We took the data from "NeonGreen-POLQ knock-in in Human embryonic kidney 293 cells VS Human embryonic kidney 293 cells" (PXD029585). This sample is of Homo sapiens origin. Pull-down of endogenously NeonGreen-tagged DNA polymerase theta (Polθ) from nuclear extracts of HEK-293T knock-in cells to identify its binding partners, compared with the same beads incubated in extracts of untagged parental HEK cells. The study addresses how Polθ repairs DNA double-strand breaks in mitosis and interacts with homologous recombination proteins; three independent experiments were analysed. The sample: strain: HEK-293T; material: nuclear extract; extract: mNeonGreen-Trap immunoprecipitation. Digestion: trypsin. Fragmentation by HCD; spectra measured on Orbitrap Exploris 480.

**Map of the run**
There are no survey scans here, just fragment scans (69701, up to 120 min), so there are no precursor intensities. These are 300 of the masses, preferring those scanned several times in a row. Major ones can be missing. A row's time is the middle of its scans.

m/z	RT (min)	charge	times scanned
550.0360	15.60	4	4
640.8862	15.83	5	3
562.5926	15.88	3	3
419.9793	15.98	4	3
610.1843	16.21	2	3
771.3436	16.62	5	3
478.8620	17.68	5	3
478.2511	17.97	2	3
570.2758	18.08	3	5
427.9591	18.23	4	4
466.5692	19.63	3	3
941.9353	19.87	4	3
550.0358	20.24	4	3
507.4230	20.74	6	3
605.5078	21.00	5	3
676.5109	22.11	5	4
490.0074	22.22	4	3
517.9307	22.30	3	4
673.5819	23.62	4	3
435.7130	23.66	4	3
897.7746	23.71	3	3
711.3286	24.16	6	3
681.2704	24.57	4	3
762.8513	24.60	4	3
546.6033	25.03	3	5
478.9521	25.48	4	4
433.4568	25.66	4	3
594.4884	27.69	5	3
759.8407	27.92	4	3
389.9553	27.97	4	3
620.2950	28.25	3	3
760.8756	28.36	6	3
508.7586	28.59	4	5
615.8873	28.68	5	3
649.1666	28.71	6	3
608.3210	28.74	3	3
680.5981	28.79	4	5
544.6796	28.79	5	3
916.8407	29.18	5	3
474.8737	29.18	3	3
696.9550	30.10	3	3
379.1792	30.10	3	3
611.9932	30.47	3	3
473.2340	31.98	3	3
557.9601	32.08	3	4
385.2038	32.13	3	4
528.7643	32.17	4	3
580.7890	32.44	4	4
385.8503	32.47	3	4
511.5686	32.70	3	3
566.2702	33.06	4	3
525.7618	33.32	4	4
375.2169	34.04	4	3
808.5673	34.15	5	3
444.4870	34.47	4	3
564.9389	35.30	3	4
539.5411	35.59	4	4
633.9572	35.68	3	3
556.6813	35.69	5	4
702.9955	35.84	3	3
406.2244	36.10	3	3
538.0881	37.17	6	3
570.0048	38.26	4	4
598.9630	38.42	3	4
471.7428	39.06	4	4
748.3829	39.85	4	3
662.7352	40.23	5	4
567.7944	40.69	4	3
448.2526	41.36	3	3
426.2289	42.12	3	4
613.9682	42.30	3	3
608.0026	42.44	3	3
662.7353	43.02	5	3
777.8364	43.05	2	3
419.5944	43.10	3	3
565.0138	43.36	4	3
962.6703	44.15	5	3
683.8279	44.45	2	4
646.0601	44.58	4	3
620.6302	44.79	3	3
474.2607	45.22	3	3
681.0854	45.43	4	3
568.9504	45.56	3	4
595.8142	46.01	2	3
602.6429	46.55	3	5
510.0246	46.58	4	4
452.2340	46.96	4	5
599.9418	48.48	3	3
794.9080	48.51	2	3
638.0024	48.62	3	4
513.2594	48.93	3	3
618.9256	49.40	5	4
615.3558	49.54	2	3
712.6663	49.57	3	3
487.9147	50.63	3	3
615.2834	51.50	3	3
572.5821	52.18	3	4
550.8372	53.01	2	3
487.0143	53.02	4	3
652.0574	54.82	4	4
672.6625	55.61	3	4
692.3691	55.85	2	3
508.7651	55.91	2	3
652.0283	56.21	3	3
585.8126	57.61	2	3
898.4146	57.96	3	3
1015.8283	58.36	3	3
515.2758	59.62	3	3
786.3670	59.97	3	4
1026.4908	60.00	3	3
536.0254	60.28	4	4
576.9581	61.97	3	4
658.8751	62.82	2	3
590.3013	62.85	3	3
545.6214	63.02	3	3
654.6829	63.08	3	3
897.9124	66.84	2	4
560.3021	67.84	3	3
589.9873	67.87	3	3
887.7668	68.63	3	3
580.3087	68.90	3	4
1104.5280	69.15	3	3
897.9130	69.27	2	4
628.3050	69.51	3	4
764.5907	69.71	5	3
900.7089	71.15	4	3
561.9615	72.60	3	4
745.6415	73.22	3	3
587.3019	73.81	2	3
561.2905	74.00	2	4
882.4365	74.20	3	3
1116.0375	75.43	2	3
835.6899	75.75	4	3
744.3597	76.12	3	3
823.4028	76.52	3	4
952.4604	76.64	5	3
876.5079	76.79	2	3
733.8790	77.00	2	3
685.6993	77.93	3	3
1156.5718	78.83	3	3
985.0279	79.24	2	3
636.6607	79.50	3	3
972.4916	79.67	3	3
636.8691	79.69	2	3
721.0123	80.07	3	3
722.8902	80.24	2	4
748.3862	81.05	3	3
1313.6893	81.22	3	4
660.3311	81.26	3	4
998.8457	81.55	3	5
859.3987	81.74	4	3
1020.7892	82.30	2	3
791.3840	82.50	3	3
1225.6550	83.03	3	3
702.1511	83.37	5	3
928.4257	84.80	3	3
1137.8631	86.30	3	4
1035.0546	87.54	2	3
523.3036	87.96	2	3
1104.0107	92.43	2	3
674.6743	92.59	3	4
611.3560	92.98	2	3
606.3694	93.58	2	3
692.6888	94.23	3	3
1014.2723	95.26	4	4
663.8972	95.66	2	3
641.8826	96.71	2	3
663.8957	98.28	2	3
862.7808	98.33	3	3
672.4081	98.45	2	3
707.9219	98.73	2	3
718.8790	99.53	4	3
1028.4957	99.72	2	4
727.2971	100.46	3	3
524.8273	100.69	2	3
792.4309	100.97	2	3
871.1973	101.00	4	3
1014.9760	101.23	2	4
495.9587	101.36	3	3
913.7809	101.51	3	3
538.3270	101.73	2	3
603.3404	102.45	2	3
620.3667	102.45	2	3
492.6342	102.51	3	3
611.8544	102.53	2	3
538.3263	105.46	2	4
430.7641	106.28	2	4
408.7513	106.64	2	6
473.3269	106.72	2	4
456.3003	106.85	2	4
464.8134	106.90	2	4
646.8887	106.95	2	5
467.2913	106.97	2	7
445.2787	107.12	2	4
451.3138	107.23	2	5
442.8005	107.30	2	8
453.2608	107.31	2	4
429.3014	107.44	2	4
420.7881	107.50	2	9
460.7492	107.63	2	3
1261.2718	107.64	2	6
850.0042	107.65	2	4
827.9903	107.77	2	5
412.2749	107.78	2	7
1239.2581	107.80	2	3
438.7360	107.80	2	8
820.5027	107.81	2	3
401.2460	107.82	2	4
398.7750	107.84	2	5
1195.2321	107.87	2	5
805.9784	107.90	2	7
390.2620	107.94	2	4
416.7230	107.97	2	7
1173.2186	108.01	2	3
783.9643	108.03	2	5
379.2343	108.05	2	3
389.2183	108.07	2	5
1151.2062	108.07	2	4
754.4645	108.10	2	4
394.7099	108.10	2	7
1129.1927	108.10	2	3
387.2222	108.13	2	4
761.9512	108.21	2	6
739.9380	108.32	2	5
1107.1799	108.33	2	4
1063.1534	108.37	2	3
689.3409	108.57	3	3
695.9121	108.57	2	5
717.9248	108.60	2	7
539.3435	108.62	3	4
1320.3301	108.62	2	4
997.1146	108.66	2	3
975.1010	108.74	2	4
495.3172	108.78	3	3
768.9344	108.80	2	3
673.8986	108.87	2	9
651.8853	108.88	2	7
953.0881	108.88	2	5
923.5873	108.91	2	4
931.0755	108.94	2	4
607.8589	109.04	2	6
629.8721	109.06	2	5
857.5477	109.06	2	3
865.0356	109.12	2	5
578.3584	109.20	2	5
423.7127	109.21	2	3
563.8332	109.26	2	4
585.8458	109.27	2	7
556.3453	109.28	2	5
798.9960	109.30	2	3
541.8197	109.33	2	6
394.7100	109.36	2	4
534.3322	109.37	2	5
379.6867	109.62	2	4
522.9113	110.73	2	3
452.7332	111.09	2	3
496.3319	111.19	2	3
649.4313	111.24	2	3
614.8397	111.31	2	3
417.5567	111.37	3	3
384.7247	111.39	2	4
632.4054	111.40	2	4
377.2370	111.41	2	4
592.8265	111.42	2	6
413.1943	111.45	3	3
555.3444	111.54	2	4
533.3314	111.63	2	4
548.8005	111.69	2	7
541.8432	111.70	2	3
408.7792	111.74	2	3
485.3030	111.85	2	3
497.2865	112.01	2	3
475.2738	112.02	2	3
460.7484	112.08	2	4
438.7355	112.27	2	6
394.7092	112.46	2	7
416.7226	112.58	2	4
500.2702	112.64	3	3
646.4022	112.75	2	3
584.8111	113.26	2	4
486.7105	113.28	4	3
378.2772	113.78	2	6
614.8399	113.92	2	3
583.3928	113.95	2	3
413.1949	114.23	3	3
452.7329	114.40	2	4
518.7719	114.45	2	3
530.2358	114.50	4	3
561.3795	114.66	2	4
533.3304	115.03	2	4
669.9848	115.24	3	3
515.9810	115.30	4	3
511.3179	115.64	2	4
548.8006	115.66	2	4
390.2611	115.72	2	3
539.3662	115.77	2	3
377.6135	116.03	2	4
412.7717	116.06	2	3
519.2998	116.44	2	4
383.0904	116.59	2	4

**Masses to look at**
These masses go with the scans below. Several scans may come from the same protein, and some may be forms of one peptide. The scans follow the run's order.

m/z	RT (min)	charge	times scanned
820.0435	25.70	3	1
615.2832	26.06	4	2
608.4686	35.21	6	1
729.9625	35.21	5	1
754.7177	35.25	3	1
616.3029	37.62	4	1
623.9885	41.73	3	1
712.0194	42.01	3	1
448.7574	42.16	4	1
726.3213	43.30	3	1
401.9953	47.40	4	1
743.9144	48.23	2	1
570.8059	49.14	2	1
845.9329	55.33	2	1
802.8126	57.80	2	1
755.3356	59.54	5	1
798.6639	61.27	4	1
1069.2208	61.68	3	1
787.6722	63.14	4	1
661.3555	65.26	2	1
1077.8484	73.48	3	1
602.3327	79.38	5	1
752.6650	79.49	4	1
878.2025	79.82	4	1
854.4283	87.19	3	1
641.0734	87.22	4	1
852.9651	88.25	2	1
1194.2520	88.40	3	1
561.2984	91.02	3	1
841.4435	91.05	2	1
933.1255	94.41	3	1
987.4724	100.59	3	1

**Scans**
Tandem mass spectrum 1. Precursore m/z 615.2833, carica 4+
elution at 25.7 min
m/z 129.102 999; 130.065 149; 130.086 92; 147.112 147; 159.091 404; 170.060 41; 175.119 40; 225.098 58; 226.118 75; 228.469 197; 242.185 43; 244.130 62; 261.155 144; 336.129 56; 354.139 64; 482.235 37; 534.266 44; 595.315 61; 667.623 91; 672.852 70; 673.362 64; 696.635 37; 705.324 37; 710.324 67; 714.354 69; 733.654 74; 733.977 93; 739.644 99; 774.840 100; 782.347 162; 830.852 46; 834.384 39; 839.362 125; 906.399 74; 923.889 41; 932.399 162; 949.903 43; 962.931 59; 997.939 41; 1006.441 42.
Best candidate: LKESHWEENRNENSGNSWNK
How sure: confident
Source protein: Protein SCAF11 (SCAF11, Q99590)
Assigned peaks:
ion	m/z
y1-H2O	129.102
imm. W	159.091
y15++	932.399
y19+++	782.347
y1	147.112
y2	261.155
y14++	839.362
y13++	774.840
y18+++	739.644
y1-NH3	130.086
y16+++	667.623
y8	906.399
y12++	710.324
ESH internal	354.139
y2-NH3	244.130
b5	595.315
b16++	962.931
SH internal	225.098
ESH-H2O internal	336.129
y14-NH3++	830.852
y4	534.266
b2	242.185
b17++	1006.441
y15-NH3++	923.889
b17-NH3++	997.939
y17+++	696.635
y6	705.324
KESH internal	482.235

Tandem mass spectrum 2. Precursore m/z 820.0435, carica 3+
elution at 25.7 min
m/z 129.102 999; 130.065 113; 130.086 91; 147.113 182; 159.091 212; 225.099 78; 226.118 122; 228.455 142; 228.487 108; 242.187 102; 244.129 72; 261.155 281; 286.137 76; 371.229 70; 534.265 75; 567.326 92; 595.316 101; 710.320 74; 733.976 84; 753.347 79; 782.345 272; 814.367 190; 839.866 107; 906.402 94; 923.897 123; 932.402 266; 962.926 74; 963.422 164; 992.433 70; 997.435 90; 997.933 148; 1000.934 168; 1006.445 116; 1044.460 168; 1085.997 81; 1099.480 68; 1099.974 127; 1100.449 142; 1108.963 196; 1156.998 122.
Same neutral mass as scan 1, at another charge and at about the same time. Shared peaks include that scan's b17++, y1, y2, y4, y8, y12++, y15++ and y19+++.
Best candidate: LKESHWEENRNENSGNSWNK
How sure: confident
Source protein: Protein SCAF11 (SCAF11, Q99590)
Assigned peaks:
ion	m/z
y1-H2O	129.102
y2	261.155
y19+++	782.345
y15++	932.402
imm. W	159.091
y18++	1108.963
parent-NH3+++	814.367
y1	147.113
y16++	1000.934
y17++	1044.460
b16++ isotope	963.422
b17-NH3++	997.933
y18-NH3++	1100.449
y18-H2O++	1099.974
y15-NH3++	923.897
b17++	1006.445
b2	242.187
b5	595.316
y8	906.402
a5	567.326
y1-NH3	130.086
b17-H2O++	997.435
SH internal	225.099
y4	534.265
b16++	962.926
y12++	710.320
y2-NH3	244.129
y16-NH3++	992.433
b3	371.229
b18++	1099.480

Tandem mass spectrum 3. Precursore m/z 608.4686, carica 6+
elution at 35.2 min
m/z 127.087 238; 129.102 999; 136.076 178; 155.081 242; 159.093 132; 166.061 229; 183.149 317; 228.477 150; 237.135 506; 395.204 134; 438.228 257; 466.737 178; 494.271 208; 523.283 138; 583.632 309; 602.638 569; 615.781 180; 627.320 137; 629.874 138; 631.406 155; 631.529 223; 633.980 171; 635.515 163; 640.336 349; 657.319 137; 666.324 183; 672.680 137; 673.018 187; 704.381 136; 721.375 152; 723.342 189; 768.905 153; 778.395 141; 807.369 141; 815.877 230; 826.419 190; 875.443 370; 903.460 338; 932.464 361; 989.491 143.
Best candidate: VHSAVWNGNHGATNQGPLGPDEKPHLGPGPSHQPR
How sure: confident
Source protein: Chromatin remodeling regulator CECR2 (CECR2, Q9BXF3)
Assigned peaks:
ion	m/z
y17+++	602.638
b2	237.135
y8	875.443
y9	932.464
y12++	640.336
y17++	903.460
y16+++	583.632
y8++	438.228
GP internal	155.081
GP-CO internal	127.087
b16++	815.877
b5	494.271
y15++	826.419
b14++	723.342
y19+++ isotope	673.018
b13++	666.324
b12++	615.781
y9++	466.737
y14++	768.905
y6	721.375
y29+++	989.491
y7	778.395
b16-NH3++	807.369
y10++	523.283
y19+++	672.680
b13-H2O++	657.319
y13++	704.381
b4	395.204
imm. W	159.093

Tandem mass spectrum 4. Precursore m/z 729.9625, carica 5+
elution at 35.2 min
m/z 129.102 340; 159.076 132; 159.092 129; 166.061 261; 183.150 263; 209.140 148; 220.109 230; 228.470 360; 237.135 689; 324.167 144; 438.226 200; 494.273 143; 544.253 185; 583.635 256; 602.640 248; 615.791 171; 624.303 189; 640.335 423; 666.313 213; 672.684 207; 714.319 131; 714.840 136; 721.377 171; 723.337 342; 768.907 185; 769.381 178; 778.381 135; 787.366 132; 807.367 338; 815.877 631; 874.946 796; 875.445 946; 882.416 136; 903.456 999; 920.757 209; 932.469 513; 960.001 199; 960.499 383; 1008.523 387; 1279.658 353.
Same neutral mass as scan 3, in a different charge state and at about the same time. Shared peaks include that scan's y8++, y9, y12++, y14++, y16+++, y17++, y17+++ and y19+++.
Best candidate: VHSAVWNGNHGATNQGPLGPDEKPHLGPGPSHQPR
How sure: confident
Source protein: Chromatin remodeling regulator CECR2 (CECR2, Q9BXF3)
Assigned peaks:
ion	m/z
y17++	903.456
y8	875.445
y16++	874.946
b2	237.135
b16++	815.877
y9	932.469
y12++	640.335
y19++	1008.523
y18++ isotope	960.499
y12	1279.658
b14++	723.337
b16-NH3++	807.367
y16+++	583.635
y17+++	602.640
b13++	666.313
y19+++	672.684
y8++	438.226
y18++	960.001
y14++	768.907
b16+++	544.253
y6	721.377
b12++	615.791
a2	209.140
b3	324.167
b5	494.273
SA internal	159.076
b15++	787.366
imm. W	159.092

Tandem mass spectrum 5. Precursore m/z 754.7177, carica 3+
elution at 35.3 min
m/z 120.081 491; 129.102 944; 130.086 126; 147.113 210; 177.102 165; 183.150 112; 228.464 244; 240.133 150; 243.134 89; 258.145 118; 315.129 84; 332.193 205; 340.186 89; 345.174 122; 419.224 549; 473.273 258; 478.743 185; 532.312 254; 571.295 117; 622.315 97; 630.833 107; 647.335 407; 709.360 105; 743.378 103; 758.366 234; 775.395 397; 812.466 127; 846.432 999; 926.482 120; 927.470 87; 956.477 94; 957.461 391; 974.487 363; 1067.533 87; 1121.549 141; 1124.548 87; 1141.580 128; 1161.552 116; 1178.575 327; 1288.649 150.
Best candidate: KSEKPLENGTGFQAQDISGQK
How sure: confident
Source protein: E3 SUMO-protein ligase RanBP2 (RANBP2, P49792)
Assigned peaks:
ion	m/z
y8	846.432
y1-H2O	129.102
y4	419.224
imm. F	120.081
y6	647.335
y7	775.395
y9-NH3	957.461
y9	974.487
y11	1178.575
b4	473.273
y5	532.312
y7-NH3	758.366
y1	147.113
y3	332.193
y9-H2O++	478.743
b12	1288.649
y10	1121.549
b11	1141.580
y1-NH3	130.086
b3	345.174
b8	926.482
y2-NH3	258.145
b11++	571.295
y11-NH3	1161.552
y9-H2O	956.477
PLE internal	340.186
LE internal	243.134
b11-NH3	1124.548
y20++	1067.533
AQD internal	315.129

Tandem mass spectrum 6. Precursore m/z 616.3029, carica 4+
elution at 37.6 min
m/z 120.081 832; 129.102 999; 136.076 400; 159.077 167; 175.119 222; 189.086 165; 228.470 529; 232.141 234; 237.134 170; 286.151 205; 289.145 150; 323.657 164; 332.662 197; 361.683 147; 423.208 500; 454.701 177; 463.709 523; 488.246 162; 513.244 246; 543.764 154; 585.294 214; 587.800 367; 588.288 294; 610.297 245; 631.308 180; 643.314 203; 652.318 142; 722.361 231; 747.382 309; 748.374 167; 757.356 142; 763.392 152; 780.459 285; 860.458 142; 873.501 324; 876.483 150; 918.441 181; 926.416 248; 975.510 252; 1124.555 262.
Best candidate: SEKPLENGTGFQAQDISGQKN[Deamidated]GR
How sure: probable
Source protein: E3 SUMO-protein ligase RanBP2 (RANBP2, P49792)
Assigned peaks:
ion	m/z
imm. F	120.081
y11++	587.800
y7	747.382
y2	232.141
y1	175.119
y6-NH3	643.314
a2	189.086
y9++	488.246
y10-NH3++	543.764
y8	860.458

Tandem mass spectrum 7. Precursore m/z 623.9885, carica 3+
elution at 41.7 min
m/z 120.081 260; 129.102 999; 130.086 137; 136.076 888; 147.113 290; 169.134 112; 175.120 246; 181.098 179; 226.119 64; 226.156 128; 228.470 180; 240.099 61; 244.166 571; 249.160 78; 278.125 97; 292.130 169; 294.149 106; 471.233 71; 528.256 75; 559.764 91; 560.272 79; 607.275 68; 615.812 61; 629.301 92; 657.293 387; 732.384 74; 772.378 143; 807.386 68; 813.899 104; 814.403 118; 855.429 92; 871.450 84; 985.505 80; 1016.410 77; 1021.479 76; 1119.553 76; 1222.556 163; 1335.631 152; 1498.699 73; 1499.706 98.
Best candidate: KYICTYINVQERDPK
How sure: probable
Source protein: E3 SUMO-protein ligase RanBP2 (RANBP2, P49792) (or a close relative)
Assigned peaks:
ion	m/z
y1-H2O	129.102
imm. Y	136.076
y2	244.166
y1	147.113
b6	772.378
y1-NH3	130.086
y2-H2O	226.156
b13++ isotope	814.403
b13++	813.899
y8	985.505

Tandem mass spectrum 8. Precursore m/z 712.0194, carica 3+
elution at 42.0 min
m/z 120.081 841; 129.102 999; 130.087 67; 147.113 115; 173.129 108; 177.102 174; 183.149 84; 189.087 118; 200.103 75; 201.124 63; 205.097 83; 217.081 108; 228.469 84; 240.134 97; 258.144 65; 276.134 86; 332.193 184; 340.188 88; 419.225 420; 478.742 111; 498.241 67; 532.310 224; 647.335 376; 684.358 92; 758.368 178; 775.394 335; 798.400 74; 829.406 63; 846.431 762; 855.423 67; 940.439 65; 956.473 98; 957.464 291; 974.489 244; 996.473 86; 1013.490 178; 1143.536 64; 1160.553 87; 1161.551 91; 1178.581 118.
Against scan 5, the neutral mass is about 128.09 Da lighter. The peaks in common include scan 5's y3, y4, y5, y6, y7, y8, y9 and y11. Moved by the same mass: that scan's b3 to 217.081 (b2 here), b8 to 798.400 (b7 here), b11 to 1013.490 (b10 here), b12 to 1160.553 (b11 here).
Best candidate: SEKPLENGTGFQAQDISGQK
How sure: confident
Source protein: E3 SUMO-protein ligase RanBP2 (RANBP2, P49792)
Assigned peaks:
ion	m/z
y1-H2O	129.102
imm. F	120.081
y8	846.431
y4	419.225
y6	647.335
y7	775.394
y9-NH3	957.464
y9	974.489
y5	532.310
y3	332.193
y7-NH3	758.368
b10	1013.490
GF-CO internal	177.102
a2	189.087
y11	1178.581
y1	147.113
b9++	478.742
IS-CO internal	173.129
b2	217.081
b9	956.473
b6	684.358
y11-NH3	1161.551
PLE internal	340.188
b11	1160.553
FQ internal	276.134
GF internal	205.097
QA internal	200.103
b7	798.400
b8	855.423
b10-H2O++	498.241
y1-NH3	130.087
y2-NH3	258.144
b11-NH3	1143.536
IS internal	201.124
y8-NH3	829.406

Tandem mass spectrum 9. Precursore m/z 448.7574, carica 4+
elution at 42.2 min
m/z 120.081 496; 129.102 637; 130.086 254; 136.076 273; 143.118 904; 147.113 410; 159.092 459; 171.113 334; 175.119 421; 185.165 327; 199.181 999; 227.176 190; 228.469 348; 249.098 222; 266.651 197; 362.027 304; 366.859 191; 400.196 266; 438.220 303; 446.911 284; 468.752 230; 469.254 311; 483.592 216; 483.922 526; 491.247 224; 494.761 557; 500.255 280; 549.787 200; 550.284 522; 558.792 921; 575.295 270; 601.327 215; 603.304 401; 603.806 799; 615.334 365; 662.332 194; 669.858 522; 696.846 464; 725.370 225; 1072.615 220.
Best candidate: LLVQHEINTLRAQEK
How sure: probable
Source protein: E3 SUMO-protein ligase RanBP2 (RANBP2, P49792) (or a close relative)
Assigned peaks:
ion	m/z
a2	199.181
y1-H2O	129.102
y11++	669.858
y1	147.113
y11+++	446.911
y1-NH3	130.086
y12-NH3++	725.370
y9	1072.615
y10++	601.327
b2	227.176

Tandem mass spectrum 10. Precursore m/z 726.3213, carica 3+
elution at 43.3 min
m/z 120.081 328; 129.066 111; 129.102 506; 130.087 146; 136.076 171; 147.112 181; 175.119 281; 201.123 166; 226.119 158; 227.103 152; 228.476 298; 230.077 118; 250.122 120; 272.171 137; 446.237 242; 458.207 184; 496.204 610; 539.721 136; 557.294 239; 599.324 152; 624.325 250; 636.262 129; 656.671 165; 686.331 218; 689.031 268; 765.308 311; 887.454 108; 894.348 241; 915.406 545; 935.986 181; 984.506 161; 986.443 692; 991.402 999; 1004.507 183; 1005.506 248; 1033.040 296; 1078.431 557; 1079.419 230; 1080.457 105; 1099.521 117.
Best candidate: KAEDIENDALSPEEQEECK
How sure: confident
Source protein: E3 SUMO-protein ligase RanBP2 (RANBP2, P49792)
Assigned peaks:
ion	m/z
y8	991.402
b9	986.443
y8++	496.204
y9	1078.431
b8	915.406
y1-H2O	129.102
y6	765.308
y7	894.348
b5	557.294
b6	686.331
b8++	458.207
y1	147.112
LS internal	201.123
PE internal	227.103
y1-NH3	130.087
y9++	539.721
y5	636.262
y2	250.122
ND internal	230.077
b10	1099.521

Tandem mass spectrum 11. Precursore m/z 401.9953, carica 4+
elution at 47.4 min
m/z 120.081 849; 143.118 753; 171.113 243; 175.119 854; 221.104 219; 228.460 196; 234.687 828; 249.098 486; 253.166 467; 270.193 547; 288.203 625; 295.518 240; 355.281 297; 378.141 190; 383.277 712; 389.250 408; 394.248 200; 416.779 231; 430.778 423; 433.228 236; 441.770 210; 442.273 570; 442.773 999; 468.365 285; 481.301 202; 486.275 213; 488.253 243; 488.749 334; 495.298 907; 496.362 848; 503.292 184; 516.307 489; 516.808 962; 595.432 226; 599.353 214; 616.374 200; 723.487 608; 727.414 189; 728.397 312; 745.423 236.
Best candidate: LRLLVQHEINTLR
How sure: confident
Source protein: E3 SUMO-protein ligase RanBP2 (RANBP2, P49792) (or a close relative)
Assigned peaks:
ion	m/z
b8++	495.298
y1	175.119
b4	496.362
b3	383.277
y2	288.203
b6	723.487
b2	270.193
b2-NH3	253.166
b7++	430.778
y3	389.250
y6-NH3	728.397
a3	355.281
a4	468.365
y6	745.423
y7-NH3++	433.228
b5	595.432
y5-NH3	599.353
y5	616.374
y6-H2O	727.414
y4	503.292

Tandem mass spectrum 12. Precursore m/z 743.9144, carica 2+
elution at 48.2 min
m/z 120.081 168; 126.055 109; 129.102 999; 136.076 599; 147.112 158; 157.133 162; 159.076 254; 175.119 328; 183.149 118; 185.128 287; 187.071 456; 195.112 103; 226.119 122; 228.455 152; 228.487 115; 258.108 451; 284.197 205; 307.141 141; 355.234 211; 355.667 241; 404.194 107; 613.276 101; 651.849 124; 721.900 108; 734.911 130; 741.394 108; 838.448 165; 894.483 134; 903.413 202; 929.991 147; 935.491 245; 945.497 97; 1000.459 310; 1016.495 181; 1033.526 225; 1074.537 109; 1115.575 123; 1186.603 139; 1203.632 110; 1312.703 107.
Best candidate: IAVAVLEETTRER
How sure: probable
Source protein: E3 SUMO-protein ligase RanBP2 (RANBP2, P49792) (or a close relative)
Assigned peaks:
ion	m/z
y1	175.119
b2	185.128
y8	1033.526
b4	355.234
b3	284.197
y7-NH3	903.413
y8-NH3	1016.495
a2	157.133
y10-NH3	1186.603
parent-H2O++	734.911
y11++	651.849
y9-NH3	1115.575
y10	1203.632
b12	1312.703

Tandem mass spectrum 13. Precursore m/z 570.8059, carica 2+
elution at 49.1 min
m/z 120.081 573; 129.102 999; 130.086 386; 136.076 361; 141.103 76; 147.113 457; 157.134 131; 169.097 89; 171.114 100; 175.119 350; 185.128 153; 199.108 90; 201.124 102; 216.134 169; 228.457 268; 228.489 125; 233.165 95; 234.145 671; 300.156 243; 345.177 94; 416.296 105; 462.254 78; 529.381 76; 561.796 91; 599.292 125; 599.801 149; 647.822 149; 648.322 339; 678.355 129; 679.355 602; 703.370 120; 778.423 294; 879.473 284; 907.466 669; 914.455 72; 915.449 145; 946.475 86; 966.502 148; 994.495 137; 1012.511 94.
Best candidate: LFRFDVESK
How sure: confident
Source protein: E3 SUMO-protein ligase RanBP2 (RANBP2, P49792)
Assigned peaks:
ion	m/z
y1-H2O	129.102
y2	234.145
b7	907.466
b5	679.355
imm. F	120.081
y1	147.113
y1-NH3	130.086
b6	778.423
a7	879.473
y2-H2O	216.134
a8	966.502
b8	994.495
a2	233.165
y3-H2O	345.177
parent-H2O++	561.796
y4	462.254

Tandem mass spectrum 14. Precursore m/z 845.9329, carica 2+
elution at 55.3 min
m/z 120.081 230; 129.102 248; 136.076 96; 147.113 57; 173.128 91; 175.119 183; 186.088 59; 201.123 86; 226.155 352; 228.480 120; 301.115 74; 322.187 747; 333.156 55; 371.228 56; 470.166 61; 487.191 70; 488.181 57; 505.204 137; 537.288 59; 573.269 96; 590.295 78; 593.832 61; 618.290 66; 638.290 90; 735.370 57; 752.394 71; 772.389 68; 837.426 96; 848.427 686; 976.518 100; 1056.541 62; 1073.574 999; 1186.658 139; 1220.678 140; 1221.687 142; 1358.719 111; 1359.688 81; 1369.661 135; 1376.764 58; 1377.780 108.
Best candidate: FGQGDLPKPINSDFR
How sure: confident
Source protein: E3 SUMO-protein ligase RanBP2 (RANBP2, P49792)
Assigned peaks:
ion	m/z
y9	1073.574
y2	322.187
y7	848.427
PK internal	226.155
imm. F	120.081
y1	175.119
y10	1186.658
b5	505.204
y8	976.518
y5	638.290
a6	590.295
QGD internal	301.115
b5-H2O	487.191
b6	618.290
y9-NH3	1056.541
y10++	593.832
y9++	537.288
GQ internal	186.088
b5-NH3	488.181
y13-NH3++	735.370
b3	333.156

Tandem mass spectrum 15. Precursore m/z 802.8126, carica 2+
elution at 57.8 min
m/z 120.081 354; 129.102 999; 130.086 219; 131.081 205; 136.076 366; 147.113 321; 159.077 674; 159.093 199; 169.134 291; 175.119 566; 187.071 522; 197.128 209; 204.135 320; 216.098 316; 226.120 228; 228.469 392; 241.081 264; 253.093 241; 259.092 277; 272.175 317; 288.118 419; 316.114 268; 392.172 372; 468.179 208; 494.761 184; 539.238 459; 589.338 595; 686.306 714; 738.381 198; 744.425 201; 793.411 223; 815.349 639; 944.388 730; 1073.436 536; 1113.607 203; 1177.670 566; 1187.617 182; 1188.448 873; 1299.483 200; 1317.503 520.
Best candidate: TGEEDEEEFFCNR
How sure: confident
Source protein: E3 SUMO-protein ligase RanBP2 (RANBP2, P49792)
Assigned peaks:
ion	m/z
y9	1188.448
y7	944.388
y5	686.306
b2	159.077
y6	815.349
y1	175.119
y8	1073.436
GE internal	187.071
y10	1317.503
y4	539.238
b3	288.118
y3	392.172
imm. F	120.081
EE internal	259.092
GEE internal	316.114
EE-H2O internal	241.081
a2	131.081
y10-H2O	1299.483

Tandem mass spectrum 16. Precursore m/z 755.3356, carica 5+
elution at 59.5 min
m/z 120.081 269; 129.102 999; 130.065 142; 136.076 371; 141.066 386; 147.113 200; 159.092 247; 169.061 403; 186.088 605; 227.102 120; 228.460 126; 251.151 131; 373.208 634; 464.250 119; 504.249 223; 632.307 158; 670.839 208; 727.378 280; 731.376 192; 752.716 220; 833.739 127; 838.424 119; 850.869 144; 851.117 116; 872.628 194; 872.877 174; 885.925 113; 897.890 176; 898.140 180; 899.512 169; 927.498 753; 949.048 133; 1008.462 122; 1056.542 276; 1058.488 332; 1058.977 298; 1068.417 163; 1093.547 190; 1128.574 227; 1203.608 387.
Best candidate: ANTSGDFEKDDDAYKTEDSDDIHFEPVVQMPEK
How sure: probable
Source protein: E3 SUMO-protein ligase RanBP2 (RANBP2, P49792) (or a close relative)
Assigned peaks:
ion	m/z
y1-H2O	129.102
y8	927.498
y3	373.208
b2	186.088
b2-NH3	169.061
y10	1203.608
imm. Y	136.076
y18++	1058.488
y12++	727.378
y9	1056.542
imm. F	120.081
y4	504.249
y11++	670.839
y1	147.113
y6	731.376
y5	632.307
IH internal	251.151
EP internal	227.102
y8++	464.250
y15++	885.925

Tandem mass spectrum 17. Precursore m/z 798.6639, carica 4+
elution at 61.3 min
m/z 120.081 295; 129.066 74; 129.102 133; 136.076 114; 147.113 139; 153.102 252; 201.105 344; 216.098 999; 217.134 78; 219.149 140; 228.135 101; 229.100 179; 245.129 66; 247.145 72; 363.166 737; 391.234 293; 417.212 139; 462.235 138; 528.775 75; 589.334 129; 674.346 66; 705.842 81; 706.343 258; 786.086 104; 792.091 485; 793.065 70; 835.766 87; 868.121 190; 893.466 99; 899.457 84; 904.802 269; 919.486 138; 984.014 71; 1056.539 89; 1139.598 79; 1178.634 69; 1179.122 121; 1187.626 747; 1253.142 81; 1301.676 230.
Best candidate: TNFVQPMPGEGLR[Methyl]PSLPTQAHTTQPTPFK
How sure: unlikely
Next best: TNFVQPMPGE[Methyl]GLRPSLPTQAHTTQPTPFK [unlikely]
Source protein: E3 SUMO-protein ligase RanBP2 (RANBP2, P49792), if the peptide is right
Assigned peaks (top candidate):
ion	m/z
b2	216.098
b3	363.166
y22+++	792.091
PM-CO internal	201.105
imm. F	120.081
y3	391.234
y24++	1301.676
y24+++	868.121
PM internal	229.100
FV-CO internal	219.149
y1	147.113
y8	919.486
b4	462.235
y1-H2O	129.102
y5	589.334
y22-NH3++	1179.122
VQ internal	228.135
y9	1056.539
y23+++	835.766
y23++	1253.142
PF-CO internal	217.134
y9++	528.775
FV internal	247.145
y22-H2O++	1178.634
PF internal	245.129

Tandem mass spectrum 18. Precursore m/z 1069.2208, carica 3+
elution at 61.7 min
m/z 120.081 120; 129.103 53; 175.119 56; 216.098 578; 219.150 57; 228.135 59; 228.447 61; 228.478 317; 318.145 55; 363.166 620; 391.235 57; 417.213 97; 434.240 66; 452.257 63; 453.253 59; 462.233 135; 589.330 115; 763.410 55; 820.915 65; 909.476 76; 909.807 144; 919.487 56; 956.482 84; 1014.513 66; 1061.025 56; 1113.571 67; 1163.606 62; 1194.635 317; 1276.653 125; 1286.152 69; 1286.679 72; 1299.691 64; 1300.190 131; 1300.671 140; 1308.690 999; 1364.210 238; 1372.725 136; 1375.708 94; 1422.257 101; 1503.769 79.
Best candidate: TNFVQPMPGEGLR[Dimethyl]PSLPTQAHTTQPTPFK
How sure: unlikely
Source protein: E3 SUMO-protein ligase RanBP2 (RANBP2, P49792), if the peptide is right
Assigned peaks:
ion	m/z
y24++	1308.690
b3	363.166
b2	216.098
y22++	1194.635
y25-NH3++	1364.210
y25++	1372.725
b4	462.233
y24-H2O++ isotope	1300.190
imm. F	120.081
y5	589.330
y26++	1422.257
a4	434.240
y24-H2O++	1299.691
VQ internal	228.135
y3	391.235
y8	919.487
y1-H2O	129.103

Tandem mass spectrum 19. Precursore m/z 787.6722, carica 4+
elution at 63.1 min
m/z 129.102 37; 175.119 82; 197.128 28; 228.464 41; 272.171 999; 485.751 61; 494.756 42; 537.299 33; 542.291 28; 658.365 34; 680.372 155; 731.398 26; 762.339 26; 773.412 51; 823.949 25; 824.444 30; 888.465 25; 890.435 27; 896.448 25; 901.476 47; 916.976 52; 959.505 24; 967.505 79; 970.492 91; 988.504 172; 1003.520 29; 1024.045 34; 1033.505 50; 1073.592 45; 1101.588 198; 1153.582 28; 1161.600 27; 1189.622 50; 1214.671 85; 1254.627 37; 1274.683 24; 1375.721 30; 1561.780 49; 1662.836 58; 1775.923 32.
Best candidate: STTLRVDQSILTGESVSVIKHTDPVPDPR
How sure: confident
Source protein: Sarcoplasmic/endoplasmic reticulum calcium ATPase 2 (ATP2A2, P16615)
Assigned peaks:
ion	m/z
y2	272.171
b10	1101.588
b9	988.504
y6	680.372
b9-H2O	970.492
b11	1214.671
y1	175.119
y18++	967.505
b9-H2O++	485.751
y17++	916.976
b7	773.412
y9	1033.505
b8	901.476
a10	1073.592
b9++	494.756
y19++	1024.045
b12++	658.365
y16	1775.923
y15++ isotope	824.444
PV internal	197.128
b5-NH3	542.291
y10	1161.600
y8	896.448
y15++	823.949
y16++	888.465
y11	1274.683
b27+++	959.505

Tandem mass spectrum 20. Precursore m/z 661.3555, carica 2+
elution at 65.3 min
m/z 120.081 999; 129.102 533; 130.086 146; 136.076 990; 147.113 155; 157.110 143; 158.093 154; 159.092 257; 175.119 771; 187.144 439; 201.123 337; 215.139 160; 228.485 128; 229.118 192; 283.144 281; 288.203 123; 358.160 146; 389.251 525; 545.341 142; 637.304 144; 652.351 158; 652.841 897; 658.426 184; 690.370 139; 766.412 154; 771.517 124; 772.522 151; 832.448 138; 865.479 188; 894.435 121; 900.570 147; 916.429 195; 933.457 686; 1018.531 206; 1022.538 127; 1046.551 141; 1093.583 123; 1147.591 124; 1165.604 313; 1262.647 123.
Best candidate: RFWSLQDLTR
How sure: confident
Source protein: Ras-responsive element-binding protein 1 (RREB1, Q92766)
Assigned peaks:
ion	m/z
imm. F	120.081
parent-NH3++	652.841
y1	175.119
b7	933.457
y3	389.251
LT-CO internal	187.144
SL internal	201.123
y9	1165.604
imm. W	159.092
y8	1018.531
b7-NH3	916.429
DL internal	229.118
LT internal	215.139
parent-H2O++	652.351
y1-NH3	158.093
y1-H2O	157.110
b8	1046.551
b5	690.370
y7	832.448
b9	1147.591

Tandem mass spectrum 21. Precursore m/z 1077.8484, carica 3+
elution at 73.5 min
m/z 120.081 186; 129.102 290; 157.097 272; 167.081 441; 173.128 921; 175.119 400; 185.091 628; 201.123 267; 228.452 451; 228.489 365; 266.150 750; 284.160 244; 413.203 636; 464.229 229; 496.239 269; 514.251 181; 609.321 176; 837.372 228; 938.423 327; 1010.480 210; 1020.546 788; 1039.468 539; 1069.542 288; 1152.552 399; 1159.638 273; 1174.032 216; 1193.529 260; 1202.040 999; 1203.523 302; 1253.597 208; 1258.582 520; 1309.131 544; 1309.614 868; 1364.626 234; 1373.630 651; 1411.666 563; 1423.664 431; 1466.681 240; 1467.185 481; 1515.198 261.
Best candidate: SLPSVETLGCTSVICSDKTGTLTTNQMSVCR
How sure: likely
Next best: SLPSEVTLGCTSVICSDKTGTLTTNQMSVCR [unlikely]
Source protein: Sarcoplasmic/endoplasmic reticulum calcium ATPase 2 (ATP2A2, P16615) (or a close relative), if the peptide is right
Assigned peaks (top candidate):
ion	m/z
a2	173.128
PSV-H2O internal	266.150
PSVE internal	413.203
y13	1411.666
y9	1039.468
y1	175.119
y10	1152.552
y8	938.423
b2	201.123
PSV internal	284.160
y4	464.229
y7	837.372
y11	1253.597
PSVET internal	514.251

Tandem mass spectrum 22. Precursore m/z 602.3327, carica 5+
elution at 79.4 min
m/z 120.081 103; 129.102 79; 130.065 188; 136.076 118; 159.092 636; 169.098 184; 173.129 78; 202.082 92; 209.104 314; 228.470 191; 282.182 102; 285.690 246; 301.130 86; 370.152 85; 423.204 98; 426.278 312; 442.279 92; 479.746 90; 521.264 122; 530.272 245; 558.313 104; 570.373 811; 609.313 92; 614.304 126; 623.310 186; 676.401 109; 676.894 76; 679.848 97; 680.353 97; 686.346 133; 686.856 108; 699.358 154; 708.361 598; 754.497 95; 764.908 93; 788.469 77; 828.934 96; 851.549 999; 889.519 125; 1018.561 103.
Best candidate: AHNGSLQHLTWLGLQWNSLPALPGIRK
How sure: probable
Source protein: E3 SUMO-protein ligase RanBP2 (RANBP2, P49792) (or a close relative)
Assigned peaks:
ion	m/z
y8	851.549
y5	570.373
imm. W	159.092
b13++	708.361
b2	209.104
y8++	426.278
y5++	285.690
b10++	530.272
b11++	623.310
PA internal	169.098
b13-H2O++	699.358
b11-H2O++	614.304
b10-H2O++	521.264
y12++	676.401
LPA internal	282.182
b8++	423.204
b12++ isotope	680.353
b12++	679.848
b15++	828.934
y7	754.497
b14++	764.908
NS internal	202.082
b9++	479.746
WN internal	301.130
y1-H2O	129.102

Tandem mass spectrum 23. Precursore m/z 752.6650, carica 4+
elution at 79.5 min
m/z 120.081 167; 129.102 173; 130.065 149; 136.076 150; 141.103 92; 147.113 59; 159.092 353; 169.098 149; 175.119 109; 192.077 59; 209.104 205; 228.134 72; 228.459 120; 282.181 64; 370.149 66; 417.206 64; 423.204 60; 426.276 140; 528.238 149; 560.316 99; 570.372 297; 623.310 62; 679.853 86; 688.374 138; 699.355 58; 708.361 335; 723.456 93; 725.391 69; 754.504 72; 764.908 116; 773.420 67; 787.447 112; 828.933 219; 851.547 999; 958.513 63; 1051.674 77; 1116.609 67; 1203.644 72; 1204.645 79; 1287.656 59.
Same neutral mass as scan 22, in a different charge state and at about the same time. Recurring here: that scan's b11++, b12++, b13++, b14++, b15++, y5, y8 and y8++.
Best candidate: AHNGSLQHLTWLGLQWNSLPALPGIRK
How sure: probable
Source protein: E3 SUMO-protein ligase RanBP2 (RANBP2, P49792) (or a close relative)
Assigned peaks:
ion	m/z
y8	851.547
imm. W	159.092
b13++	708.361
y5	570.372
b15++	828.933
b2	209.104
y1-H2O	129.102
PA internal	169.098
y8++	426.276
b14++	764.908
PA-CO internal	141.103
b12++	679.853
y10	1051.674
LPA internal	282.181
b11++	623.310
b8++	423.204
y1	147.113
b13-H2O++	699.355

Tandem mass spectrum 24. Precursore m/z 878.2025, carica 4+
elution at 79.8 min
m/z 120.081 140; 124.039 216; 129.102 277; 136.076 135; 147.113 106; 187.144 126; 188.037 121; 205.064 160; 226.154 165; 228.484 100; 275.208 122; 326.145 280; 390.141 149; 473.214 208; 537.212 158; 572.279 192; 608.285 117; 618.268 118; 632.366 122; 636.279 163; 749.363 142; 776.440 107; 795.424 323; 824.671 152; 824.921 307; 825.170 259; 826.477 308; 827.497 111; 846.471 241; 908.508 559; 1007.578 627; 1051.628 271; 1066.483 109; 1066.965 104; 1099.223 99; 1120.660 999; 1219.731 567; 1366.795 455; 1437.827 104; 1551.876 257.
Best candidate: LTPNAGSDRSFVWHALDYADELPKPEQLAIR
How sure: possible
Source protein: E3 SUMO-protein ligase RanBP2 (RANBP2, P49792), if the peptide is right
Assigned peaks:
ion	m/z
y7	826.477
y29++++ isotope	824.921
y9	1051.628
y29++++ 2nd isotope	825.170
y29++++	824.671
imm. F	120.081
imm. Y	136.076
a2	187.144
y29+++	1099.223
Probably co-isolated: GM[Oxidation]GGAFVLVLYDEIKK/2 at m/z 878.47, with y1 147.113, b2 205.064, y2 275.208, b6 537.212, b7 636.279, b8 749.363, y6 795.424, y7 908.508, y8 1007.578, y9 1120.660, y10 1219.731, y11 1366.795, y12 1437.827, y14 1551.876

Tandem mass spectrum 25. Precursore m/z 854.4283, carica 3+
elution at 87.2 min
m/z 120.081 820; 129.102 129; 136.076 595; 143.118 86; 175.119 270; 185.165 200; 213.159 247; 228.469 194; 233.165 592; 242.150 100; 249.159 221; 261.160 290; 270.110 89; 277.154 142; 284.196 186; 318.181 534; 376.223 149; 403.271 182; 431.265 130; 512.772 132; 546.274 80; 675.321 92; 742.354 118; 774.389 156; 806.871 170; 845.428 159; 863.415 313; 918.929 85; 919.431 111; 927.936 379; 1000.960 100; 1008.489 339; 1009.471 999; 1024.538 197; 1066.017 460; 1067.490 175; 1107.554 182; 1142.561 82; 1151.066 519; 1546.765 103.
Best candidate: FLGLLYELEENTDKAVECYRR
How sure: confident
Source protein: E3 SUMO-protein ligase RanBP2 (RANBP2, P49792)
Assigned peaks:
ion	m/z
y16++	1009.471
imm. F	120.081
imm. Y	136.076
a2	233.165
b3	318.181
y19++	1151.066
y17++	1066.017
y15++	927.936
y14++	863.415
b2	261.160
y1	175.119
LY-CO internal	249.159
y8	1024.538
LGL internal	284.196
a4	403.271
y13++	806.871
LY internal	277.154
y8++	512.772
b4	431.265
y12++	742.354
y15-NH3++	919.431
y16-NH3++	1000.960
y15-H2O++	918.929

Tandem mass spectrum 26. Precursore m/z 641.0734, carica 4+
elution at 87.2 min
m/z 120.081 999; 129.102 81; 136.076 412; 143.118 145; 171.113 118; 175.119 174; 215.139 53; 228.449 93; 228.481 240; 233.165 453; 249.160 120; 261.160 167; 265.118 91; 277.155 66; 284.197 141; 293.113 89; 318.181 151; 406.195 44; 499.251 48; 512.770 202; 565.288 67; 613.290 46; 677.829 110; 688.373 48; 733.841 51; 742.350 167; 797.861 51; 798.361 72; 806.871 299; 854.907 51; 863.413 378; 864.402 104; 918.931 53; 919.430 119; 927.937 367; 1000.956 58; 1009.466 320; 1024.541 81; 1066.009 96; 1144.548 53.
The same neutral mass as scan 25, in a different charge state and at about the same time. Shared peaks include scan 25's y8, y8++, y12++, y13++, y14++, y15++, y16++ and y17++.
Best candidate: FLGLLYELEENTDKAVECYRR
How sure: confident
Source protein: E3 SUMO-protein ligase RanBP2 (RANBP2, P49792)
Assigned peaks:
ion	m/z
imm. F	120.081
a2	233.165
imm. Y	136.076
y14++	863.413
y15++	927.937
y16++	1009.466
y13++	806.871
y8++	512.770
y1	175.119
y12++	742.350
b2	261.160
b3	318.181
LG-CO internal	143.118
LGL internal	284.197
LY-CO internal	249.160
y15-NH3++	919.430
LG internal	171.113
y11++	677.829
y17++	1066.009
YE-CO internal	265.118
YE internal	293.113
y8	1024.541
y13-NH3++	798.361
LY internal	277.155
y16-NH3++	1000.956
y15-H2O++	918.931
y13-H2O++	797.861
y12-NH3++	733.841
y14-NH3++	854.907
LYE internal	406.195

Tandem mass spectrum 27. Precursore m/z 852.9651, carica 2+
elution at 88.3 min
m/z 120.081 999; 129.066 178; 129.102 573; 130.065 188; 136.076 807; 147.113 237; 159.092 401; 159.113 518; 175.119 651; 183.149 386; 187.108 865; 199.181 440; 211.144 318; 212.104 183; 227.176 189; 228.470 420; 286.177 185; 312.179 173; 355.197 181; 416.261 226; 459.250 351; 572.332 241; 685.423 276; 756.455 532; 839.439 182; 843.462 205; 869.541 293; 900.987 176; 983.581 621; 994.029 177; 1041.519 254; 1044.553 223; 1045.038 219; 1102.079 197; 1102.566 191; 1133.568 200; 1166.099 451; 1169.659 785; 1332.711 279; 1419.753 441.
Best candidate: SVVSYWNLALIFHR
How sure: confident
Source protein: E3 SUMO-protein ligase RanBP2 (RANBP2, P49792) (or a close relative)
Assigned peaks:
ion	m/z
imm. F	120.081
b2	187.108
imm. Y	136.076
y9	1169.659
y1	175.119
y8	983.581
y6	756.455
a2	159.113
y11	1419.753
LI-CO internal	199.181
imm. W	159.092
y3	459.250
y7	869.541
y10	1332.711
y5	685.423
y4	572.332
LI internal	227.176
b3	286.177
b4-H2O	355.197
y2	312.179

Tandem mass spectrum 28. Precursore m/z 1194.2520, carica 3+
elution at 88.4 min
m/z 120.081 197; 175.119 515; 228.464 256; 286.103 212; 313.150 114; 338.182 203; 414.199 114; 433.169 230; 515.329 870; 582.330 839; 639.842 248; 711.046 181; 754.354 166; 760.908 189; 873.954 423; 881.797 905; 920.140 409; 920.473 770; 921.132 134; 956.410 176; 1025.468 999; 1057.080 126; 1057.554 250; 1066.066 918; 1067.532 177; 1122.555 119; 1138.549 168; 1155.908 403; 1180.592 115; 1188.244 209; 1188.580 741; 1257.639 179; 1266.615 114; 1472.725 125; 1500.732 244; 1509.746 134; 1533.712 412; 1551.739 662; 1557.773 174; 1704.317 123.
Best candidate: DTSFLGSDDIGNIDVREPELEDLTRYDVGAIR
How sure: possible
Source protein: E3 SUMO-protein ligase RanBP2 (RANBP2, P49792), if the peptide is right
Assigned peaks:
ion	m/z
y18++	1066.066
y5	515.329
y10++	582.330
parent-NH3+++	1188.580
y1	175.119
y15++	873.954
b27++	1533.712
y31+++	1155.908
y18-NH3++	1057.554
y11++	639.842
y27-NH3++	1500.732
b4-H2O	433.169
b3-H2O	286.103
parent-H2O+++	1188.244
imm. F	120.081
y13++	760.908

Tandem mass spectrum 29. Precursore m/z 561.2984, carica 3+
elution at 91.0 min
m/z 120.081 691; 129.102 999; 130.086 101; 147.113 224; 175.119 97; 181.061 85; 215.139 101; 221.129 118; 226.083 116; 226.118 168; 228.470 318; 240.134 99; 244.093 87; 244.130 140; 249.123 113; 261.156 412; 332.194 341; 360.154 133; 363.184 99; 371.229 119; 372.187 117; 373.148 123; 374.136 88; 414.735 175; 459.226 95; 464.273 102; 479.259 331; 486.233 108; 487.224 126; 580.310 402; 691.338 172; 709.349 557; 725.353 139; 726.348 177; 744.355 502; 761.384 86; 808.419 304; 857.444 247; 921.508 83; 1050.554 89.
Best candidate: QDFLKEIVETFANK
How sure: confident
Source protein: E3 SUMO-protein ligase RanBP2 (RANBP2, P49792)
Assigned peaks:
ion	m/z
y1-H2O	129.102
imm. F	120.081
y6	709.349
b6-NH3	744.355
y2	261.156
y5	580.310
y3	332.194
y4	479.259
y7	808.419
b7-NH3	857.444
y1	147.113
y6-H2O	691.338
y2-NH3	244.130
b4-NH3	487.224
b3-H2O	373.148
LKE internal	371.229
TF-CO internal	221.129
b6-H2O++	372.187
b2-H2O	226.083
TF internal	249.123
b4-H2O	486.233
y1-NH3	130.086
y4++	240.134
y9	1050.554
b3-NH3	374.136
b2	244.093
b6	761.384
y8	921.508

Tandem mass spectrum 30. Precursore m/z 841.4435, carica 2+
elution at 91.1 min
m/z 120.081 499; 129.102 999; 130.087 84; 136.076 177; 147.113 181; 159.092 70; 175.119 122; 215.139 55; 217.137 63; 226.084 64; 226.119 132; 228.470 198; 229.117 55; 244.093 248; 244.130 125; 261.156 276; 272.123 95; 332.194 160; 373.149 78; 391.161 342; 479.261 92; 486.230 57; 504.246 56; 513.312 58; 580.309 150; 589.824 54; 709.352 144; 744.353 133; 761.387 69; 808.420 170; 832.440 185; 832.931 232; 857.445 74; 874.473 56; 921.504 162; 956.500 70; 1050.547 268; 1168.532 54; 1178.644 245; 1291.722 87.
The same neutral mass as scan 29, at another charge and at about the same time. Shared peaks include that scan's y2, y3, y4, y5, y6, y7, y8 and y9.
Best candidate: QDFLKEIVETFANK
How sure: confident
Source protein: E3 SUMO-protein ligase RanBP2 (RANBP2, P49792)
Assigned peaks:
ion	m/z
y1-H2O	129.102
imm. F	120.081
b3	391.161
y2	261.156
y9	1050.547
b2	244.093
y10	1178.644
parent-NH3++	832.931
parent-H2O++	832.440
y1	147.113
y7	808.420
y8	921.504
y3	332.194
y5	580.309
y6	709.352
b6-NH3	744.353
y2-NH3	244.130
y4	479.261
y11	1291.722
y1-NH3	130.087
b3-H2O	373.149
b7-NH3	857.445
b6	761.387
b2-H2O	226.084
b4-H2O	486.230
b7	874.473
b4	504.246
VE internal	229.117
y10++	589.824

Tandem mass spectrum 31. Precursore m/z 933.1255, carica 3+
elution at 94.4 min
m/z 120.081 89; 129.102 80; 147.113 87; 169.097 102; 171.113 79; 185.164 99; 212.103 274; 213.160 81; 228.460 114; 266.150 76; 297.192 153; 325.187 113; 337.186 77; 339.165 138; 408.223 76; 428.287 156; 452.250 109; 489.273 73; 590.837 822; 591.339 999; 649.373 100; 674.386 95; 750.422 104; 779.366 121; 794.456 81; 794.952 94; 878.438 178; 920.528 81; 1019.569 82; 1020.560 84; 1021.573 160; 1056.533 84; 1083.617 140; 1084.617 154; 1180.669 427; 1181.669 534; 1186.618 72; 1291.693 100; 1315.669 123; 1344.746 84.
Best candidate: IVEFLQSFDEITAM[Oxidation]TGDGVNDAPALK
How sure: possible
Source protein: Sarcoplasmic/endoplasmic reticulum calcium ATPase 2 (ATP2A2, P16615), if the peptide is right
Assigned peaks:
ion	m/z
y4	428.287
a2	185.164
imm. F	120.081
y1	147.113
y11	1056.533
b2	213.160
y1-H2O	129.102
b4	489.273
Probably co-isolated: AVTPPMPLLTPATPGGLPPAAAVAAAAATAK/3 at m/z 932.19, with b2 171.113, y8 674.386, b9 920.528, b10 1021.573, y13 1083.617, y14 1180.669

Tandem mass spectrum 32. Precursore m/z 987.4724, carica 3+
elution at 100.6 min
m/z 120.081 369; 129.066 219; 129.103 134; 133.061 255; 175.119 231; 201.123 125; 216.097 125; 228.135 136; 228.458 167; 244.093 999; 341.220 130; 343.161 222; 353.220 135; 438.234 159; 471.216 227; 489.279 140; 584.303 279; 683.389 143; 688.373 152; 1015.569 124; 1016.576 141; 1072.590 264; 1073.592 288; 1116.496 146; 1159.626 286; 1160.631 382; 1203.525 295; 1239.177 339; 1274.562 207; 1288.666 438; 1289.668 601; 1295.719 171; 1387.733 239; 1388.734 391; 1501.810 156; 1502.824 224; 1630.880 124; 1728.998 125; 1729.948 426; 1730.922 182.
Best candidate: IVSFGFGSSTGLSFADLASSNSGDFAFGSK
How sure: possible
Source protein: E3 SUMO-protein ligase RanBP2 (RANBP2, P49792), if the peptide is right
Assigned peaks:
ion	m/z
imm. F	120.081
y12	1203.525
y13	1274.562
y4	438.234
y11	1116.496
y1-H2O	129.103

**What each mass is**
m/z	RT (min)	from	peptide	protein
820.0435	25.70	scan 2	LKESHWEENRNENSGNSWNK	SCAF11
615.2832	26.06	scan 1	LKESHWEENRNENSGNSWNK	SCAF11
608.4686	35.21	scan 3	VHSAVWNGNHGATNQGPLGPDEKPHLGPGPSHQPR	CECR2
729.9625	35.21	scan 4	VHSAVWNGNHGATNQGPLGPDEKPHLGPGPSHQPR	CECR2
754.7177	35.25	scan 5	KSEKPLENGTGFQAQDISGQK	RANBP2
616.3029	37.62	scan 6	SEKPLENGTGFQAQDISGQKN[Deamidated]GR	RANBP2
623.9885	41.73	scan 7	KYICTYINVQERDPK	RANBP2 (or a close relative)
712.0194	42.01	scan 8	SEKPLENGTGFQAQDISGQK	RANBP2
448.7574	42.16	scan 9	LLVQHEINTLRAQEK	RANBP2 (or a close relative)
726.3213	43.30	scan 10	KAEDIENDALSPEEQEECK	RANBP2
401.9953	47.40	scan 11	LRLLVQHEINTLR	RANBP2 (or a close relative)
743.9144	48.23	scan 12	IAVAVLEETTRER	RANBP2 (or a close relative)
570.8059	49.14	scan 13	LFRFDVESK	RANBP2
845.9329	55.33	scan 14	FGQGDLPKPINSDFR	RANBP2
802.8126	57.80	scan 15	TGEEDEEEFFCNR	RANBP2
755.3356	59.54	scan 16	ANTSGDFEKDDDAYKTEDSDDIHFEPVVQMPEK	RANBP2 (or a close relative)
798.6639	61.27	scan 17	TNFVQPMPGEGLR[Methyl]PSLPTQAHTTQPTPFK (only a guess)	RANBP2, if the peptide is right
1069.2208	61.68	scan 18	TNFVQPMPGEGLR[Dimethyl]PSLPTQAHTTQPTPFK (only a guess)	RANBP2, if the peptide is right
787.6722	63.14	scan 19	STTLRVDQSILTGESVSVIKHTDPVPDPR	ATP2A2
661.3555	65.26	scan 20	RFWSLQDLTR	RREB1
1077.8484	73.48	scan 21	SLPSVETLGCTSVICSDKTGTLTTNQMSVCR (uncertain)	ATP2A2 (or a close relative), if the peptide is right
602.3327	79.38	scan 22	AHNGSLQHLTWLGLQWNSLPALPGIRK	RANBP2 (or a close relative)
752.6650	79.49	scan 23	AHNGSLQHLTWLGLQWNSLPALPGIRK	RANBP2 (or a close relative)
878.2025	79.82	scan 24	LTPNAGSDRSFVWHALDYADELPKPEQLAIR (uncertain)	RANBP2, if the peptide is right
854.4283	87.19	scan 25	FLGLLYELEENTDKAVECYRR	RANBP2
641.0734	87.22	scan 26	FLGLLYELEENTDKAVECYRR	RANBP2
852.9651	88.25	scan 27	SVVSYWNLALIFHR	RANBP2 (or a close relative)
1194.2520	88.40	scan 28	DTSFLGSDDIGNIDVREPELEDLTRYDVGAIR (uncertain)	RANBP2, if the peptide is right
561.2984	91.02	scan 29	QDFLKEIVETFANK	RANBP2
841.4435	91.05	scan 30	QDFLKEIVETFANK	RANBP2
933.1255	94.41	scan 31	IVEFLQSFDEITAM[Oxidation]TGDGVNDAPALK (uncertain)	ATP2A2, if the peptide is right
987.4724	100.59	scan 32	IVSFGFGSSTGLSFADLASSNSGDFAFGSK (uncertain)	RANBP2, if the peptide is right

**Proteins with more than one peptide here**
- Scans 5, 6, 7, 8, 9, 10, 11, 12, 13, 14, 15, 16, 22, 23, 25, 26, 27, 29 and 30: 16 peptides of E3 SUMO-protein ligase RanBP2 (RANBP2, P49792). These scans cover residues 47-61, 65-85, 366-379, 429-455, 551-567, 676-708, 1186-1198, 1201-1209, 1459-1473, 1911-1934, 1990-2022 and 2467-2479 of its 3224 residues. 7 of the peptides could also come from a close relative. Scans 17, 18, 24, 28 and 32 may belong here too.